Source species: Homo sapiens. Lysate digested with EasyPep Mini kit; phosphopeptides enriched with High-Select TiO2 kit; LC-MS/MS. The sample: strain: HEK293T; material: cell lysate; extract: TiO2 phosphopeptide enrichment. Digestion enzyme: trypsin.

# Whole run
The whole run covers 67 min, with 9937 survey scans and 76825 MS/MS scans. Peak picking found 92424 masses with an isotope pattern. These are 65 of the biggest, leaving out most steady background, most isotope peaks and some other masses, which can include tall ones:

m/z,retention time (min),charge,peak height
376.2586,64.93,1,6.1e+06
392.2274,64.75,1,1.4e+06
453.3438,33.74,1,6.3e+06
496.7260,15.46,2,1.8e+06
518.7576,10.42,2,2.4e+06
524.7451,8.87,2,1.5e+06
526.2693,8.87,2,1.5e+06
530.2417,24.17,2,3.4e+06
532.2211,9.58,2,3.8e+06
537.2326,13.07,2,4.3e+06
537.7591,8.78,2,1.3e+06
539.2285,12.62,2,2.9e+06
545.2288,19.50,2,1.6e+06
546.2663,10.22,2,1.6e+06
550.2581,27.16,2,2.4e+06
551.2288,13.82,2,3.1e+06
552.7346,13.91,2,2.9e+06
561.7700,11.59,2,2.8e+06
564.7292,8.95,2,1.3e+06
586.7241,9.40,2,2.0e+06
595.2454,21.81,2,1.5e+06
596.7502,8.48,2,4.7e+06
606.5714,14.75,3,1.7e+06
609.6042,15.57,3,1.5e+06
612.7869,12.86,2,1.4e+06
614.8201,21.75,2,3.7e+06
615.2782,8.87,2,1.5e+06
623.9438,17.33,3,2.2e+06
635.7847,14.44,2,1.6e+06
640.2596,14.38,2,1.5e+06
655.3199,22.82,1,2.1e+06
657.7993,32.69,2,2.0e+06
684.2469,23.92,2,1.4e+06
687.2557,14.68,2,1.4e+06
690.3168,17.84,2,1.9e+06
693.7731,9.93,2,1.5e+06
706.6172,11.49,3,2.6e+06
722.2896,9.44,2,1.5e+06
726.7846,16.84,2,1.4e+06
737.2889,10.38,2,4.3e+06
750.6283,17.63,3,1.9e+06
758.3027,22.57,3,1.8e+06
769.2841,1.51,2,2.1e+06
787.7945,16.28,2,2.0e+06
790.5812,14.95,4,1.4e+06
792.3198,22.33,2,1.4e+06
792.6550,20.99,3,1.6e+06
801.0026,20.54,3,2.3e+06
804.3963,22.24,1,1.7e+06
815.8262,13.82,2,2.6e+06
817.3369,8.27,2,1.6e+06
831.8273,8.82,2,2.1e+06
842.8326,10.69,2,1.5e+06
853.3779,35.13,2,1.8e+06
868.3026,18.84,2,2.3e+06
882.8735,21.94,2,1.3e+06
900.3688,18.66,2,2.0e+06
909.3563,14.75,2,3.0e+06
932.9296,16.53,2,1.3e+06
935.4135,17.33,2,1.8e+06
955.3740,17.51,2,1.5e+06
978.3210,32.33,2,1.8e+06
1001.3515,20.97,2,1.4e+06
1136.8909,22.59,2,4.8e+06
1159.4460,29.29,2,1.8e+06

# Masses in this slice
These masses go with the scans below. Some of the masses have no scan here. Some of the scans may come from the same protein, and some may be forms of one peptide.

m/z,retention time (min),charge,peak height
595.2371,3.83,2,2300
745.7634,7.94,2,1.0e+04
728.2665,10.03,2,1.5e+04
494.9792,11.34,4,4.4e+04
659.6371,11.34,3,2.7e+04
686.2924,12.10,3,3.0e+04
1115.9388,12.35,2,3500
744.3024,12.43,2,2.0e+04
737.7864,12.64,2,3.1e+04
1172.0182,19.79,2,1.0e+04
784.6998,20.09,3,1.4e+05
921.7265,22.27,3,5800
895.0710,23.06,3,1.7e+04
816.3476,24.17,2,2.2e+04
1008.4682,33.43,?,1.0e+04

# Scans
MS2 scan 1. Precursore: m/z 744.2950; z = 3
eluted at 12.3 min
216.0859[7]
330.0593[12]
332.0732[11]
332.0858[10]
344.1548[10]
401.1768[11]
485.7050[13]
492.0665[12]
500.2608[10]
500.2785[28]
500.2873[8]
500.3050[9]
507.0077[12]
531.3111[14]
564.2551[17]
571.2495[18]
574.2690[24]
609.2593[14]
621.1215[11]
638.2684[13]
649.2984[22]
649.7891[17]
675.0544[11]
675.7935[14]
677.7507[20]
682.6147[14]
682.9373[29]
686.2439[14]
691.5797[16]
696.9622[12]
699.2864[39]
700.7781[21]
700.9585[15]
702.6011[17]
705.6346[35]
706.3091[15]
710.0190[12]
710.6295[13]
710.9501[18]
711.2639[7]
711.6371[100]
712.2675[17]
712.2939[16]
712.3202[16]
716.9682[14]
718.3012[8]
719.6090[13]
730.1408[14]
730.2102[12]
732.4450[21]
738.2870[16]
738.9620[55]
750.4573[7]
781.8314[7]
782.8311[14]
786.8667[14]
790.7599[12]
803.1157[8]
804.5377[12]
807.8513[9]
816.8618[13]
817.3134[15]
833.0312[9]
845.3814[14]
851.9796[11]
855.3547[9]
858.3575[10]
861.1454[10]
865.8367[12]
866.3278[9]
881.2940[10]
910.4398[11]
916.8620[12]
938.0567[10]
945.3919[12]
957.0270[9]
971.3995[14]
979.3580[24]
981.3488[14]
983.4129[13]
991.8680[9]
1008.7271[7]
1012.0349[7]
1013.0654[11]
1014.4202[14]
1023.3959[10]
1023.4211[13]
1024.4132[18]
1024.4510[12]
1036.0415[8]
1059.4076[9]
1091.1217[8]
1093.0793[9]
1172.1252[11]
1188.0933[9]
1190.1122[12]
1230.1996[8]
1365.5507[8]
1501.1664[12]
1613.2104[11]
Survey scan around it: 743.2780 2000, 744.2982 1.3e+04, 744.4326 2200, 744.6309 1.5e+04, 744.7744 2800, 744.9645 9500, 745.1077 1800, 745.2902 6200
Peptide call: GQSQTS[Phospho]PDHRSDTSS[Phospho]PEVR [60%]; alternatively GQSQTS[Phospho]PDHRSDTS[Phospho]SPEVR [15%]; alternatively GQSQT[Phospho]SPDHRSDTSS[Phospho]PEVR [10%]; alternatively GQSQTS[Phospho]PDHRSDT[Phospho]SSPEVR [5%]
The fragments leave the site open.
Peak annotations, taking the likeliest candidate: prec-H3PO4^3 711.6371, y(4) 500.2785, b(17)^2 979.3580, b(6)-H3PO4 571.2495, prec-H2O^3 738.2870, b(15)-H3PO4^2 817.3134, y(11)^2 675.7935, y(8)^2 485.7050, b(16)-H3PO4^2 865.8367, b(4) 401.1768, b(8) 881.2940, y(17)^2 1023.3959, y(7) 855.3547, y(13)^2 781.8314

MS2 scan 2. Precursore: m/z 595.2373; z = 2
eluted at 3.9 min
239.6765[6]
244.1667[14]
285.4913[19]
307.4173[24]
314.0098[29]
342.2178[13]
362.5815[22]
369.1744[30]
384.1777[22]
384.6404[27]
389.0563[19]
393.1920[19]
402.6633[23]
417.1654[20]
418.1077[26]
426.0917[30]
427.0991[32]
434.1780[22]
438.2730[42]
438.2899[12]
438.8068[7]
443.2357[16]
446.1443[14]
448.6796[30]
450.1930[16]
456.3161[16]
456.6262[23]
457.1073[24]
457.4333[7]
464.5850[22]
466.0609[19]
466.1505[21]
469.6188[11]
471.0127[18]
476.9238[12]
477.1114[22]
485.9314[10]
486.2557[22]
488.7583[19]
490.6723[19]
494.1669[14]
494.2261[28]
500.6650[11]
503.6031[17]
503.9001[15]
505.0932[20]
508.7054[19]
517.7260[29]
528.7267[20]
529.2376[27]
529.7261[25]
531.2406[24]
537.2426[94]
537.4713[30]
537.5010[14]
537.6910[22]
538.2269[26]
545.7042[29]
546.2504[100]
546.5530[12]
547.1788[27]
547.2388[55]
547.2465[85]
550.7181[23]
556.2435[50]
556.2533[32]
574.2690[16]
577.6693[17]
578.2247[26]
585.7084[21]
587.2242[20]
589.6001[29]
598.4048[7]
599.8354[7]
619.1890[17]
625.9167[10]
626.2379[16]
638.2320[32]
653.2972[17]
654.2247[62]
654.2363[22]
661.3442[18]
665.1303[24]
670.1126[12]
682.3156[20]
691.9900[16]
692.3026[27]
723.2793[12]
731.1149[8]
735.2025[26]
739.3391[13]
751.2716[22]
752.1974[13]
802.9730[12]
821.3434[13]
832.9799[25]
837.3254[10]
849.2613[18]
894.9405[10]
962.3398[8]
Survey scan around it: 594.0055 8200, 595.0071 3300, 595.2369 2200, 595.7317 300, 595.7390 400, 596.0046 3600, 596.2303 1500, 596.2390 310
Peptide call: S[Phospho]RSSSS[Phospho]PPPK [25%]; alternatively SRSS[Phospho]SS[Phospho]PPPK [10%]; alternatively SRS[Phospho]SSS[Phospho]PPPK [10%]; alternatively S[Phospho]RSS[Phospho]SSPPPK [5%]
The fragments leave the site open.
Peak annotations, taking the likeliest candidate: prec-H3PO4^2 546.2504, b(6)-H3PO4 654.2247, y(4) 438.2730, y(6) 692.3026, b(7)-H3PO4 751.2716, b(7) 849.2613, y(2) 244.1667, b(6) 752.1974

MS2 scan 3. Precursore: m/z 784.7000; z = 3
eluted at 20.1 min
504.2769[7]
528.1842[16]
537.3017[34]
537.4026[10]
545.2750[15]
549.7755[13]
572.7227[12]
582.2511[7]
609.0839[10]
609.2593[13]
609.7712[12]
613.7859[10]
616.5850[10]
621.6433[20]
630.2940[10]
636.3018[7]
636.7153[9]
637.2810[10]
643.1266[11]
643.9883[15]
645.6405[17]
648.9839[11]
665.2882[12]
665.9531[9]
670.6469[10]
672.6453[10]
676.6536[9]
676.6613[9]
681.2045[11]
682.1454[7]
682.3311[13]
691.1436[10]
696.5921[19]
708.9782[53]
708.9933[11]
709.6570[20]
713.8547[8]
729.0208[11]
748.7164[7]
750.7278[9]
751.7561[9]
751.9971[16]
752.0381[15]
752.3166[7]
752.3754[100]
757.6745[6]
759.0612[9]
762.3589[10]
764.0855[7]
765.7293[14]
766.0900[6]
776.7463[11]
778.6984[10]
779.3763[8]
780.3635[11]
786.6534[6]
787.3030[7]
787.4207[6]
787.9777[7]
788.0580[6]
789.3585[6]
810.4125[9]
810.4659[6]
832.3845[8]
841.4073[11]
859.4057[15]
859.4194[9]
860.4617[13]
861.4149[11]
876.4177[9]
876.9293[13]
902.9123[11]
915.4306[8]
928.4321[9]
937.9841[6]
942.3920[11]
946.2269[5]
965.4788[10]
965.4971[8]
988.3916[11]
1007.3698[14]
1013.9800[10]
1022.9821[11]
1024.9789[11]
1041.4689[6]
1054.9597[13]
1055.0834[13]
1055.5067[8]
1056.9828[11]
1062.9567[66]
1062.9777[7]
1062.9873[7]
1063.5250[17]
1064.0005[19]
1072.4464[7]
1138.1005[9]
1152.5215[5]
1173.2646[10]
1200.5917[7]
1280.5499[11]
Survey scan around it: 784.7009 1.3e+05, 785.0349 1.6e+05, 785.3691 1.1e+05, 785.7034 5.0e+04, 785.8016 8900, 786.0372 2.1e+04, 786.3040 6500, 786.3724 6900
Peptide call: VKPET[Phospho]PPRQSHSGSIS[Phospho]PYPK [40%]; alternatively VKPET[Phospho]PPRQSHSGSISPY[Phospho]PK [25%]; alternatively VKPET[Phospho]PPRQSHS[Phospho]GSISPYPK [10%]
The fragments leave the site open.
Peak annotations, taking the likeliest candidate: y(18)^2 1062.9567, y(18)^3 708.9782, b(5)-H3PO4 537.3017, y(15)^2 859.4057, prec-H3PO4^3 752.0381, b(18)^2 1054.9597, b(15)^2 841.4073, prec-H2O^3 778.6984, y(18)-H3PO4^2 1013.9800, y(13)^2 762.3589, y(8) 928.4321, y(15)-H3PO4^2 810.4125, y(4) 504.2769, b(10) 1200.5917, y(10) 1152.5215

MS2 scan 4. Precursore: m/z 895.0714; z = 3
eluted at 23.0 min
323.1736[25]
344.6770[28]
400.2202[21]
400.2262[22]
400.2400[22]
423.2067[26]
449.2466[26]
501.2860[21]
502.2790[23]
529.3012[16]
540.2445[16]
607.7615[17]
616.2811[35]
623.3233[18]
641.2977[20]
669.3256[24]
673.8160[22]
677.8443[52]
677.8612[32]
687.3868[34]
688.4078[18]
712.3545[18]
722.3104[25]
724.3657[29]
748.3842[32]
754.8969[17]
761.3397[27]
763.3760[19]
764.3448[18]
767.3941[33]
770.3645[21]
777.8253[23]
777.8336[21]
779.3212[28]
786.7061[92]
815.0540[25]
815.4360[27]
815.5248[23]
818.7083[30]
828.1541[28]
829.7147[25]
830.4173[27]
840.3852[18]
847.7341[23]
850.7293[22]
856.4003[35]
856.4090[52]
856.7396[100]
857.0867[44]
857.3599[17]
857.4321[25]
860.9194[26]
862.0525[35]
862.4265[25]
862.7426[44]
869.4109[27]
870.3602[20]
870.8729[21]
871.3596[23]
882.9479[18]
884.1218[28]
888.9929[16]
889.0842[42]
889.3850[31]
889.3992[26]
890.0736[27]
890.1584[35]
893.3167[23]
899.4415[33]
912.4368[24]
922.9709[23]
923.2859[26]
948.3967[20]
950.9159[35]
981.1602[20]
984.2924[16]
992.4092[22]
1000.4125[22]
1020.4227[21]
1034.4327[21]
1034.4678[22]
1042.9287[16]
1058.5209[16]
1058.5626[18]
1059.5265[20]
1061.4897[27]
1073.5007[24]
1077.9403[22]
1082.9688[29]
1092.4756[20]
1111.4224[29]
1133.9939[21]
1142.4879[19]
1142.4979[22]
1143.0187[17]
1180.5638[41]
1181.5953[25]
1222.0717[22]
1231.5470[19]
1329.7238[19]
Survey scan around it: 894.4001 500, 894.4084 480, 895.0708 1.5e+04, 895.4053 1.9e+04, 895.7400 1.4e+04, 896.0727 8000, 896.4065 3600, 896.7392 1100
Peptide call: SGT[Phospho]PPRQGSITS[Phospho]PQANEQSVTPQR [55%]; alternatively SGTPPRQGS[Phospho]ITS[Phospho]PQANEQSVTPQR [20%]; alternatively S[Phospho]GTPPRQGSITS[Phospho]PQANEQSVTPQR [20%]
The fragments leave the site open.
Peak annotations, taking the likeliest candidate: y(12)^2 677.8443, b(12)-H3PO4^2 616.2811, y(6) 687.3868, prec-NH3^3 889.3850, b(20)-H2O^2 1082.9688, y(7) 815.4360, b(10) 1061.4897, y(13)^2 761.3397, y(12)-NH3^2 669.3256, y(19)-H2O^2 1073.5007, b(14)^2 777.8253, y(3) 400.2262, b(21)-NH3^2 1133.9939, y(4) 501.2860, b(16)^2 870.3602, b(9) 948.3967, y(9) M+1 1059.5265, b(21)^2 1142.4879, b(8)-H3PO4 763.3760, b(12)-H3PO4 1231.5470, y(13)-H3PO4^2 712.3545, b(15)-H3PO4^2 764.3448, internal PPRQGS 623.3233, internal PQANE 540.2445, y(9) 1058.5209

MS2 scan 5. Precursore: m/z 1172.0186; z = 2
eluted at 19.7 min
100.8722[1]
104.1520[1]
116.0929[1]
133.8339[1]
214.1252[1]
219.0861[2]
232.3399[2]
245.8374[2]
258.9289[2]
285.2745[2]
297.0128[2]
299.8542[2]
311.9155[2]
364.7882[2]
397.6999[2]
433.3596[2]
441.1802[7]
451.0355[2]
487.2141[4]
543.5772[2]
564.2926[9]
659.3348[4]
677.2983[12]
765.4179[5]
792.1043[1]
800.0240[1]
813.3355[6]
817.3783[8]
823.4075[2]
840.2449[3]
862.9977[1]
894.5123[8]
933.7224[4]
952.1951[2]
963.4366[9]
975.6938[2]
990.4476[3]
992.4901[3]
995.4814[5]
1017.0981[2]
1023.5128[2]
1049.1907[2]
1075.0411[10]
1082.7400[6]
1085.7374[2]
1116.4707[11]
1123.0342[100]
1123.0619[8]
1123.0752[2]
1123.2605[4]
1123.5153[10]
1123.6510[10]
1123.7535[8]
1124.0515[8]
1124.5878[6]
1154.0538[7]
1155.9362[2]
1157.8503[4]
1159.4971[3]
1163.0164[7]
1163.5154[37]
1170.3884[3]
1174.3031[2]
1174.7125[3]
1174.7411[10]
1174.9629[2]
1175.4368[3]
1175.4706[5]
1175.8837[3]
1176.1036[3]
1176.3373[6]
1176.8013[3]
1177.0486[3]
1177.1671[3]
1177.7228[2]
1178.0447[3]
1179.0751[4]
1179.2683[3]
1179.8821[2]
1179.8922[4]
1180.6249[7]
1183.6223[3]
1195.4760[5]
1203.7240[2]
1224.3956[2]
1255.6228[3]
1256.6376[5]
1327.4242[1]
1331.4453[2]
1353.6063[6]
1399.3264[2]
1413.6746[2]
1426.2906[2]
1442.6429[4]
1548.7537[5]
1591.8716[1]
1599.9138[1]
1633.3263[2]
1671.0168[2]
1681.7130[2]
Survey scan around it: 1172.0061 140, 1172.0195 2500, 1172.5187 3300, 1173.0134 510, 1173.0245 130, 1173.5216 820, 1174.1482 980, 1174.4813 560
Peptide call: LPQSSSSESSPPS[Phospho]PQPTKVS[Phospho]R [45%]; alternatively LPQSSSSESSPPS[Phospho]PQPT[Phospho]KVSR [15%]
The fragments leave the site open.
Peak annotations, taking the likeliest candidate: prec-H3PO4^2 1123.0342, prec-NH3^2 1163.5154, y(11)^2 677.2983, y(8)-H3PO4 894.5123, y(3) 441.1802, prec-H2O^2 1163.0164, y(11) 1353.6063, internal PQSSS 487.2141, y(9) 1159.4971, b(10) 990.4476, y(8) 992.4901, y(11)-H3PO4 1255.6228

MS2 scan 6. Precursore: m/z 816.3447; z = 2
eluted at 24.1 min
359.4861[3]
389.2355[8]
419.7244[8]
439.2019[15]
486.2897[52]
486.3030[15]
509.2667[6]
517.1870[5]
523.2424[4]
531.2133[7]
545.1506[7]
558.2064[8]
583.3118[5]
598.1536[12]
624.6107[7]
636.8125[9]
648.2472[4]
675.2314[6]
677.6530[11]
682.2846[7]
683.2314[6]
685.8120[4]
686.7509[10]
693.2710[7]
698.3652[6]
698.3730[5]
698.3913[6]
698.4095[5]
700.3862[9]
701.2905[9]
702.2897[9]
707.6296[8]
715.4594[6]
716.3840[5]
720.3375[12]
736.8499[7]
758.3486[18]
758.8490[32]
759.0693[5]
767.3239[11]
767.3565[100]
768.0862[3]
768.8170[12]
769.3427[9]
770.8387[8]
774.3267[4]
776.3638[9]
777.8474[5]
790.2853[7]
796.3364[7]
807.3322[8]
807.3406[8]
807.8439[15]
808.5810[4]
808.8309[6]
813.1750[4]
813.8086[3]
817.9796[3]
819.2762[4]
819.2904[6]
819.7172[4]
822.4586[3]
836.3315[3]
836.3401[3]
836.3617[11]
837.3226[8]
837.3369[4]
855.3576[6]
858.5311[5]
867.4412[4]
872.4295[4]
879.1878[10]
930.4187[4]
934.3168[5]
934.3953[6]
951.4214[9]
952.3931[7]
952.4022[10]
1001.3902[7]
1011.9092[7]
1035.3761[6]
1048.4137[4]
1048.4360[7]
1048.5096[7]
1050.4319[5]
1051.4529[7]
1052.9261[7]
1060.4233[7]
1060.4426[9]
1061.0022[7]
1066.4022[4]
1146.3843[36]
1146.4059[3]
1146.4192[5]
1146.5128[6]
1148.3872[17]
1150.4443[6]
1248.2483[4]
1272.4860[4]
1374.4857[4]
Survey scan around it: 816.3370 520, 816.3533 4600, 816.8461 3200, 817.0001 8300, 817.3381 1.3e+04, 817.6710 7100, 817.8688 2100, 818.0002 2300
Peptide call: RSC[Carbamidomethyl]FESS[Phospho]PDPELK [85%]; alternatively RSC[Carbamidomethyl]FES[Phospho]SPDPELK [15%]
The fragments leave the site open.
Peak annotations, taking the likeliest candidate: prec-H3PO4^2 767.3565, y(4) 486.2897, b(9) 1146.3843, prec-NH3^2 807.8439, b(6) 767.3239, y(8) 952.4022, b(11)^2 686.7509, prec-H2O^2 807.3406, y(3) 389.2355, y(8)-H2O 934.3953, y(6) 698.3730, b(7) 934.3168, y(5)-H2O 583.3118, b(9)-H3PO4 1048.4137, b(7)-H3PO4 836.3315

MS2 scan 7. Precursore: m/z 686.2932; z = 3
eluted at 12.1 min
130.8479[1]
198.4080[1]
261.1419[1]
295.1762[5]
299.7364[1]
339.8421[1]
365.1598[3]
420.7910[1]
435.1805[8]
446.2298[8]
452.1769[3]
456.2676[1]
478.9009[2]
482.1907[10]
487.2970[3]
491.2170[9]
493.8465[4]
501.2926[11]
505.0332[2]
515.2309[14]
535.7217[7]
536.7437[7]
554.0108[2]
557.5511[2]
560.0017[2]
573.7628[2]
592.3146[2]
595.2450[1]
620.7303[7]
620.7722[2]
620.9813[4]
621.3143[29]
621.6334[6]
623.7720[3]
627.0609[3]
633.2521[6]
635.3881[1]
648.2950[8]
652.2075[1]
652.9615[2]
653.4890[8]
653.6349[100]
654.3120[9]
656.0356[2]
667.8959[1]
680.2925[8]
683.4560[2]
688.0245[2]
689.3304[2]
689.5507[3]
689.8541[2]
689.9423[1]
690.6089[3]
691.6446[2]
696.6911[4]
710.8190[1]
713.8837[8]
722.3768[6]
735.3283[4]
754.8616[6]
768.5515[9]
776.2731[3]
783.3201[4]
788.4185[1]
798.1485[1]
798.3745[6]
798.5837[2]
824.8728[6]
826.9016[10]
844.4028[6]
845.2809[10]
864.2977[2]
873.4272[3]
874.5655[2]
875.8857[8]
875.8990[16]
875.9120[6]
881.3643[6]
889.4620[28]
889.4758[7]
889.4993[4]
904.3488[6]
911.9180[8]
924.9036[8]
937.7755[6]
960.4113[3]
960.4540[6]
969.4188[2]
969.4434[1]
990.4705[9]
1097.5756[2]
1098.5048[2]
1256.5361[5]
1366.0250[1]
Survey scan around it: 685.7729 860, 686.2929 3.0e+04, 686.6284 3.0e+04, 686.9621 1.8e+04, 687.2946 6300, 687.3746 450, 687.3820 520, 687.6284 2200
Peptide call: HASSS[Phospho]PES[Phospho]PKPAPAPGSHR [50%]; alternatively HASS[Phospho]SPES[Phospho]PKPAPAPGSHR [20%]; alternatively HAS[Phospho]SSPES[Phospho]PKPAPAPGSHR [10%]; alternatively HASSS[Phospho]PESPKPAPAPGS[Phospho]HR [5%]
The fragments leave the site open.
Peak annotations, taking the likeliest candidate: prec-H3PO4^3 653.6349, y(9) 889.4620, y(17)-H3PO4^2 875.8990, b(8)-H3PO4 845.2809, prec-H2O^3 680.2925, y(17)^2 924.9036, b(10)-H3PO4^2 535.7217, y(16)^2 881.3643, b(4)-H2O 365.1598, y(18)^2 960.4113, b(7) 776.2731, y(11)-NH3 1097.5756, y(12)-H3PO4^2 592.3146

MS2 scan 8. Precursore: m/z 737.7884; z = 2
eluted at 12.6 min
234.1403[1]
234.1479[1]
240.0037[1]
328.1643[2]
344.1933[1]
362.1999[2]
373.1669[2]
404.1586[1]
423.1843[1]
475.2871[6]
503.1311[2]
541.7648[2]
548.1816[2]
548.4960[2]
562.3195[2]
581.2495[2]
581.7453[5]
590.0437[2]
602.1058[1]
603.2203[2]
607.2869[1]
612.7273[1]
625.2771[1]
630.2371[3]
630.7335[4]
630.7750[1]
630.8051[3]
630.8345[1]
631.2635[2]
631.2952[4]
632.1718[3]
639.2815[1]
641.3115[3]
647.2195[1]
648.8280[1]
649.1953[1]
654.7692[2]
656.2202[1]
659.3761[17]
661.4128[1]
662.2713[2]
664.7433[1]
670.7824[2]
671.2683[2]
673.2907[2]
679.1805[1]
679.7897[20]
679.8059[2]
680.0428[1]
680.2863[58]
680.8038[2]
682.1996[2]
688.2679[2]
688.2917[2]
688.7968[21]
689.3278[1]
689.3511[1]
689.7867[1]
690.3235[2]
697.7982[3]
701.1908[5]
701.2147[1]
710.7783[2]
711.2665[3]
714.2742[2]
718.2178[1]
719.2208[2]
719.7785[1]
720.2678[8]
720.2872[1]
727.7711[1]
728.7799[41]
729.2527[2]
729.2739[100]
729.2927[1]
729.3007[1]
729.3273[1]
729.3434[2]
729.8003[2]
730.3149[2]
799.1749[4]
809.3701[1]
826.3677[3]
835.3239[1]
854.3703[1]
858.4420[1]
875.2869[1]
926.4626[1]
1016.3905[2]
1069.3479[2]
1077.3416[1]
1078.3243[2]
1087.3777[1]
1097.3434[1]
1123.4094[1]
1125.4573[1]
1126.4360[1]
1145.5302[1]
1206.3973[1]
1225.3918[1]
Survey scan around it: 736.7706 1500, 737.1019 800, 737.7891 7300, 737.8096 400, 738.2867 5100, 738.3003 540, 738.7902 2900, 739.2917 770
Peptide call: QSHS[Phospho]ES[Phospho]PSLQSK [95%]
Peak annotations: prec-NH3^2 729.2739, prec-H2O^2 728.7799, prec-H3PO4^2 688.7968, y(6) 659.3761, y(4) 475.2871, y(10)^2 M+1 630.7335, b(6)-NH3 799.1749, y(10)^2 630.2371, b(5)-NH3 632.1718, y(7) 826.3677, y(10)-H3PO4^2 581.2495, y(3) 362.1999, b(4)-NH3 503.1311, b(9)-H2O^2 548.1816, y(5) 562.3195, y(2) 234.1479, b(6)-H3PO4 718.2178, b(5) 649.1953, b(11)-NH3^2 656.2202, y(3)-H2O 344.1933, b(11)^2 664.7433

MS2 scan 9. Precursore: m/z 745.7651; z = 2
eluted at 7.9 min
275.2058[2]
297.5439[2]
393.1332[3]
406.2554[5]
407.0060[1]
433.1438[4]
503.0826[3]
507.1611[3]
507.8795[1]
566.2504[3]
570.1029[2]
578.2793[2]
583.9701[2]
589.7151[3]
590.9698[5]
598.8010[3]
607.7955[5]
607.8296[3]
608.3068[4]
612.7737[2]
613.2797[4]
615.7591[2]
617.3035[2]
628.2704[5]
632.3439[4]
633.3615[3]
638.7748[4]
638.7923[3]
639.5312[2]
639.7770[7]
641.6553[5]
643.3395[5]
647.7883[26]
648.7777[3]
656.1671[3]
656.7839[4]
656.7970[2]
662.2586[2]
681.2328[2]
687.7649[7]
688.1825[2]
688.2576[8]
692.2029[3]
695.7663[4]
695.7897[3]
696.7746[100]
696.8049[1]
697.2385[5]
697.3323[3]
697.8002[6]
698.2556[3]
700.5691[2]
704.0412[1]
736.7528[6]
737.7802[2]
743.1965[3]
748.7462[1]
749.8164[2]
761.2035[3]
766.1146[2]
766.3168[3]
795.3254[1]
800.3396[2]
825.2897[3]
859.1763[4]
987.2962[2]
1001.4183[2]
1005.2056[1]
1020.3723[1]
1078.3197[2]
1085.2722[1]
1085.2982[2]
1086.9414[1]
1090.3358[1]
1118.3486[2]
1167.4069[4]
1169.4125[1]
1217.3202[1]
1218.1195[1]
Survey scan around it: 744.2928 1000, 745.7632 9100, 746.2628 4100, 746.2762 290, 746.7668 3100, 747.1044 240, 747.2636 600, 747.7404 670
Peptide call: S[Phospho]RS[Phospho]NSS[Phospho]PEMKK [45%]; alternatively S[Phospho]RS[Phospho]NS[Phospho]SPEMKK [20%]; alternatively S[Phospho]RSNS[Phospho]S[Phospho]PEMKK [10%]
The fragments leave the site open.
Peak annotations, taking the likeliest candidate: prec-H3PO4^2 696.7746, prec-H2O^2 736.7528, y(3) 406.2554, y(10)-H3PO4^2 613.2797, y(5) 632.3439, y(9) 1167.4069, b(6) 859.1763, b(6)-H3PO4 761.2035, b(4)-H3PO4 507.1611, b(3)-H3PO4 393.1332, b(8)-H3PO4 987.2962, b(9)-H3PO4 1118.3486, y(10)^2 662.2586, y(2) 275.2058, b(8) 1085.2722

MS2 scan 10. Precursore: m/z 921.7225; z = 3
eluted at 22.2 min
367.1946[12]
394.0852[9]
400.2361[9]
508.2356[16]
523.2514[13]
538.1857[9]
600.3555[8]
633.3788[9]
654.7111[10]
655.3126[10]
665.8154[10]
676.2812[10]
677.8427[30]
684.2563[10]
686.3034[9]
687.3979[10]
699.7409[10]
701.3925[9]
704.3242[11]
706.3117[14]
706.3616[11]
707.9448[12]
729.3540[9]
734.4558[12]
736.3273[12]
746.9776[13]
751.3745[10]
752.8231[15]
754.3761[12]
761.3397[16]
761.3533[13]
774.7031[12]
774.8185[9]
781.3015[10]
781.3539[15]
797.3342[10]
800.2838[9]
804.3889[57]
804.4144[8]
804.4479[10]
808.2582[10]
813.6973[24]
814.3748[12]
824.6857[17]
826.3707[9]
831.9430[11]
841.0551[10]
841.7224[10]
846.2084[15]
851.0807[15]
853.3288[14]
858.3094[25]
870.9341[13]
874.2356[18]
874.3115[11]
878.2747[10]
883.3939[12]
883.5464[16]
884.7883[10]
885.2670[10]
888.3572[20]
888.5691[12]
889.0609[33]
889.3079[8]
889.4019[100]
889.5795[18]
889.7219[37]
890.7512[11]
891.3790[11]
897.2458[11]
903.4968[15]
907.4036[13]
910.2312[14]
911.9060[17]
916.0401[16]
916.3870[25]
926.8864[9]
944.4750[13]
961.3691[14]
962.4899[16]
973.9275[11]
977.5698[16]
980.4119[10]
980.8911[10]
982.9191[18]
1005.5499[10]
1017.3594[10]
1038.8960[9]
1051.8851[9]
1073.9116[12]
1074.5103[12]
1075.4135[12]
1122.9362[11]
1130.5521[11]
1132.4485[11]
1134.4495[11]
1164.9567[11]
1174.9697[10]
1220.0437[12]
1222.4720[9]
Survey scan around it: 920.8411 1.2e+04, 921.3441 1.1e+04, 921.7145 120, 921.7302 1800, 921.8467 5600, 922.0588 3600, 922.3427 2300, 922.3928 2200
Peptide call: SGT[Phospho]PPRQGS[Phospho]ITS[Phospho]PQANEQSVTPQR [20%]; alternatively S[Phospho]GTPPRQGS[Phospho]ITS[Phospho]PQANEQSVTPQR [5%]; alternatively SGT[Phospho]PPRQGSIT[Phospho]S[Phospho]PQANEQSVTPQR [5%]
The fragments leave the site open.
Peak annotations, taking the likeliest candidate: prec-H3PO4^3 M+1 889.4019, prec-H3PO4^3 889.0609, y(12)^2 677.8427, prec-NH3^3 916.0401, y(13)^2 761.3397, y(13)-NH3^2 752.8231, b(15)^2 853.3288, y(8) 944.4750, b(19)-NH3^2 1073.9116, b(7)-H3PO4 706.3616, b(20)-H2O^2 1122.9362, y(17)^2 980.4119, b(6) 676.2812, b(18)^2 1038.8960, y(3) 400.2361, b(22)-NH3^2 1222.4720, y(5) 600.3555

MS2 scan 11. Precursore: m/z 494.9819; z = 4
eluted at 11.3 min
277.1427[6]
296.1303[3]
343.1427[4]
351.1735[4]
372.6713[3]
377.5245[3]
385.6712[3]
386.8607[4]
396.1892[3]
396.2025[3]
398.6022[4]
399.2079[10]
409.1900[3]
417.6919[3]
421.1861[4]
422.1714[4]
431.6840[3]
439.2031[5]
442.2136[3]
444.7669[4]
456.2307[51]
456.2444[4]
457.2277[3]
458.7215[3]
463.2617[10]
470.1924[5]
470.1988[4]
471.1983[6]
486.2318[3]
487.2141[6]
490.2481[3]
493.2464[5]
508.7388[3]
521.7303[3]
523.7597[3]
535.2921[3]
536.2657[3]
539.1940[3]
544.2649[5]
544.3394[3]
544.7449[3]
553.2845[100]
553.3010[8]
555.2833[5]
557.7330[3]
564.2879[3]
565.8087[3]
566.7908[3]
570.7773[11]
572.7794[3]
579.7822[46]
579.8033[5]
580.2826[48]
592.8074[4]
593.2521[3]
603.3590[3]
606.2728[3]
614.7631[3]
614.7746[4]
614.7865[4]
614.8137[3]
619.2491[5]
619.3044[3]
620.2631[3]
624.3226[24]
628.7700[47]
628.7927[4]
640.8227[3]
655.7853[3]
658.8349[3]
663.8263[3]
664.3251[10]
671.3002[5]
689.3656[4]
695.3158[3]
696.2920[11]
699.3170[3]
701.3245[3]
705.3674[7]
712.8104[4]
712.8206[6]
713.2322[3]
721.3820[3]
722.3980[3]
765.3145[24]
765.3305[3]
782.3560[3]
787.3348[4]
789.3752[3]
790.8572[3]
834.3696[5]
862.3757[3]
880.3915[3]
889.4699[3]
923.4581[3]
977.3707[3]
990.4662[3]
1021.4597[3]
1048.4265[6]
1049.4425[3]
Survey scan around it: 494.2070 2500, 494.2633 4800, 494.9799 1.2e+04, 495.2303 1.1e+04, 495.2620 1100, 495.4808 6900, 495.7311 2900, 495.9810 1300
Peptide call: HASSSPES[Phospho]PKPAPAPGSHR [99%]
Peak annotations: y(5) 553.2845, y(4) 456.2307, b(12)-H3PO4^2 M+1 580.2826, b(12)^2 628.7700, b(12)-H3PO4^2 579.7822, b(8)-H3PO4 765.3145, y(6) 624.3226, b(7) 696.2920, y(3) 399.2079, y(14)-H3PO4^2 705.3674, y(5)^2 277.1427, y(4)-NH3 439.2031, internal PES[Phospho]PK 619.2491, b(11)-H3PO4^2 544.2649, b(5) 470.1988, b(14)^2 712.8104, b(10)-H3PO4 990.4662, b(9)-H3PO4^2 431.6840, b(12)-NH3^2 620.2631, b(14)-H3PO4^2 663.8263, b(9)-H3PO4 862.3757, b(11)^2 593.2521, y(9) 889.4699, b(3) 296.1303, y(5)-NH3 536.2657, y(7) 721.3820

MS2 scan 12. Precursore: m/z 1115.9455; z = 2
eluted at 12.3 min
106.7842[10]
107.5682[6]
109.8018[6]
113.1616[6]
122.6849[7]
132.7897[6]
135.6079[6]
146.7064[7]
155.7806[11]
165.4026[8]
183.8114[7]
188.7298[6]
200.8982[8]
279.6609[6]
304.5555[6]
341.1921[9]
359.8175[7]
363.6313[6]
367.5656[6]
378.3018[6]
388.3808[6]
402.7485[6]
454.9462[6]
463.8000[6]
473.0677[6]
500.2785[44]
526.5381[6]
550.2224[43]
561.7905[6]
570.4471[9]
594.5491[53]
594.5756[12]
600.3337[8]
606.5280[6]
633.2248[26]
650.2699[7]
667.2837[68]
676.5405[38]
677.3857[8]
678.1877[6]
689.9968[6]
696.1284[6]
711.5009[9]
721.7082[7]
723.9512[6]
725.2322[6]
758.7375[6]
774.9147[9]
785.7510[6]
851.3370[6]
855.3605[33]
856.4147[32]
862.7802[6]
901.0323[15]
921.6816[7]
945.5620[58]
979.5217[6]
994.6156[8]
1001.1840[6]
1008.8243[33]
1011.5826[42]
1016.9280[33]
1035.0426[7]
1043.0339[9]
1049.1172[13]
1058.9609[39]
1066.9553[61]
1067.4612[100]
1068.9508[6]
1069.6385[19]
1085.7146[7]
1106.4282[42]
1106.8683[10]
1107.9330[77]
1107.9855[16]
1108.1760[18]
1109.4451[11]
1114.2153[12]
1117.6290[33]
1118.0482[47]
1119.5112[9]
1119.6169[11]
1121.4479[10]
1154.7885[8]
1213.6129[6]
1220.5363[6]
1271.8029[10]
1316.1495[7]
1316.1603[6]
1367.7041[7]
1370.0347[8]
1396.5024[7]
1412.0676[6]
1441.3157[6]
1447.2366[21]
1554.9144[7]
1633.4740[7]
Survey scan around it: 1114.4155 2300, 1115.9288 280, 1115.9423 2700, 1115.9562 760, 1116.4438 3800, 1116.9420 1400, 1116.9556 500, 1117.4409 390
Peptide call: GQSQTSPDHRS[Phospho]DTSS[Phospho]PEVR [25%]; alternatively GQS[Phospho]QTSPDHRSDTSS[Phospho]PEVR [10%]; alternatively GQSQTS[Phospho]PDHRSDTSS[Phospho]PEVR [10%]
The fragments leave the site open.
Peak annotations, taking the likeliest candidate: prec-H3PO4^2 M+1 1067.4612, y(5) 667.2837, prec-H3PO4^2 1066.9553, y(4) 500.2785, y(7) 855.3605

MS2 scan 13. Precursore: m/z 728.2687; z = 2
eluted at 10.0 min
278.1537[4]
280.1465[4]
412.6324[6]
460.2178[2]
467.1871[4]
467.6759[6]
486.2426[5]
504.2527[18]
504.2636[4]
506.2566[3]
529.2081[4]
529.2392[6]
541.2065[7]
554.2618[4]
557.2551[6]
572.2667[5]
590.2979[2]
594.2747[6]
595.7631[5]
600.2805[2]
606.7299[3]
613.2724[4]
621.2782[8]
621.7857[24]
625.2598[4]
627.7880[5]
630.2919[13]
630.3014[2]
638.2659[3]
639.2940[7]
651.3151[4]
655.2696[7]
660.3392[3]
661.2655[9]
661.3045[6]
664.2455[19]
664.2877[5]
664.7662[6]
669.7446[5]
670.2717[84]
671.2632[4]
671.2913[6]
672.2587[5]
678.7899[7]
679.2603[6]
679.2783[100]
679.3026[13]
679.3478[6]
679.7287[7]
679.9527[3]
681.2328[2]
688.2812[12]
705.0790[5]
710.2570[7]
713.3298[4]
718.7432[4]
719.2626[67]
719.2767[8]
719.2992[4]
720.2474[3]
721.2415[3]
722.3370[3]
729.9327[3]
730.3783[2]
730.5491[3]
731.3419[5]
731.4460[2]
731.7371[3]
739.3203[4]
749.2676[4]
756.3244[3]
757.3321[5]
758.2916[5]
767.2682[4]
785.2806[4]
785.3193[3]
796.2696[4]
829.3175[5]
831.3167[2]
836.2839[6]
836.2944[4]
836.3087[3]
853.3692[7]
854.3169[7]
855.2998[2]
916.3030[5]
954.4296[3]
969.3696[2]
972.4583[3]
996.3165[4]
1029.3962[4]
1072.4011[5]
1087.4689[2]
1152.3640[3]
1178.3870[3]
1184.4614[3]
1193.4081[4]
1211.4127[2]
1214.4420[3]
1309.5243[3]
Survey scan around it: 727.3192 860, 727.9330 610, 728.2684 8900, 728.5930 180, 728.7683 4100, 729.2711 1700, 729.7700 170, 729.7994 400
Peptide call: ERSSS[Phospho]ASS[Phospho]PEMK [85%]; alternatively ERSSS[Phospho]AS[Phospho]SPEMK [10%]
The fragments leave the site open.
Peak annotations, taking the likeliest candidate: prec-H3PO4^2 679.2783, prec-H2O^2 719.2626, y(4) 504.2527, b(8)-H3PO4 854.3169, b(5)-H3PO4 529.2392, y(4)-H2O 486.2426, y(10)-H3PO4 1072.4011, y(7) 829.3175, y(6) 758.2916, y(7)-H3PO4 731.3419, y(2) 278.1537, b(7)-H2O 767.2682, b(7) 785.2806, y(8) 996.3165, b(10) 1178.3870, y(10)-H2O 1152.3640, b(6)-NH3 681.2328, b(4) 460.2178, b(6)-H3PO4 600.2805

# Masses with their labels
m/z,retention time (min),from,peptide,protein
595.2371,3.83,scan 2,S[Phospho]RSSSS[Phospho]PPPK (only a guess),"SRRM2, if the peptide is right"
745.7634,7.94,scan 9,S[Phospho]RS[Phospho]NSS[Phospho]PEMKK (only a guess),"SRRM2, if the peptide is right"
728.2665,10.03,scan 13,ERSSS[Phospho]ASS[Phospho]PEMK (site uncertain),SRRM2
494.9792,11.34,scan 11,HASSSPES[Phospho]PKPAPAPGSHR,SRRM2
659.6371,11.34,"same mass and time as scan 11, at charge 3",HASSSPES[Phospho]PKPAPAPGSHR,SRRM2
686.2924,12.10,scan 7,HASSS[Phospho]PES[Phospho]PKPAPAPGSHR (site uncertain),SRRM2
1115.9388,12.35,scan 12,GQSQTSPDHRS[Phospho]DTSS[Phospho]PEVR (only a guess),"SRRM2, if the peptide is right"
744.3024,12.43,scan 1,GQSQTS[Phospho]PDHRSDTSS[Phospho]PEVR (site uncertain),SRRM2
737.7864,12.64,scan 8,QSHS[Phospho]ES[Phospho]PSLQSK,SRRM2
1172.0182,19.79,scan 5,LPQSSSSESSPPS[Phospho]PQPTKVS[Phospho]R (only a guess),"SRRM2, if the peptide is right"
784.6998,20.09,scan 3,VKPET[Phospho]PPRQSHSGSIS[Phospho]PYPK (only a guess),"SRRM2, if the peptide is right"
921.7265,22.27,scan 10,SGT[Phospho]PPRQGS[Phospho]ITS[Phospho]PQANEQSVTPQR (only a guess),"SRRM2, if the peptide is right"
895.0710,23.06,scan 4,SGT[Phospho]PPRQGSITS[Phospho]PQANEQSVTPQR (site uncertain),SRRM2
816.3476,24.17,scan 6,RSC[Carbamidomethyl]FESS[Phospho]PDPELK (site uncertain),SRRM2
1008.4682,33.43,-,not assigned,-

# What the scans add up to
- Scans 1, 4, 6, 7, 8, 11 and 13: 6 peptides of Serine/arginine repetitive matrix protein 2 (SRRM2, Q9UQ35). These scans cover residues 433-451, 846-882, 1059-1089 and 1417-1428 of its 2752 residues. Scans 2, 3, 5, 9, 10 and 12 may belong here too.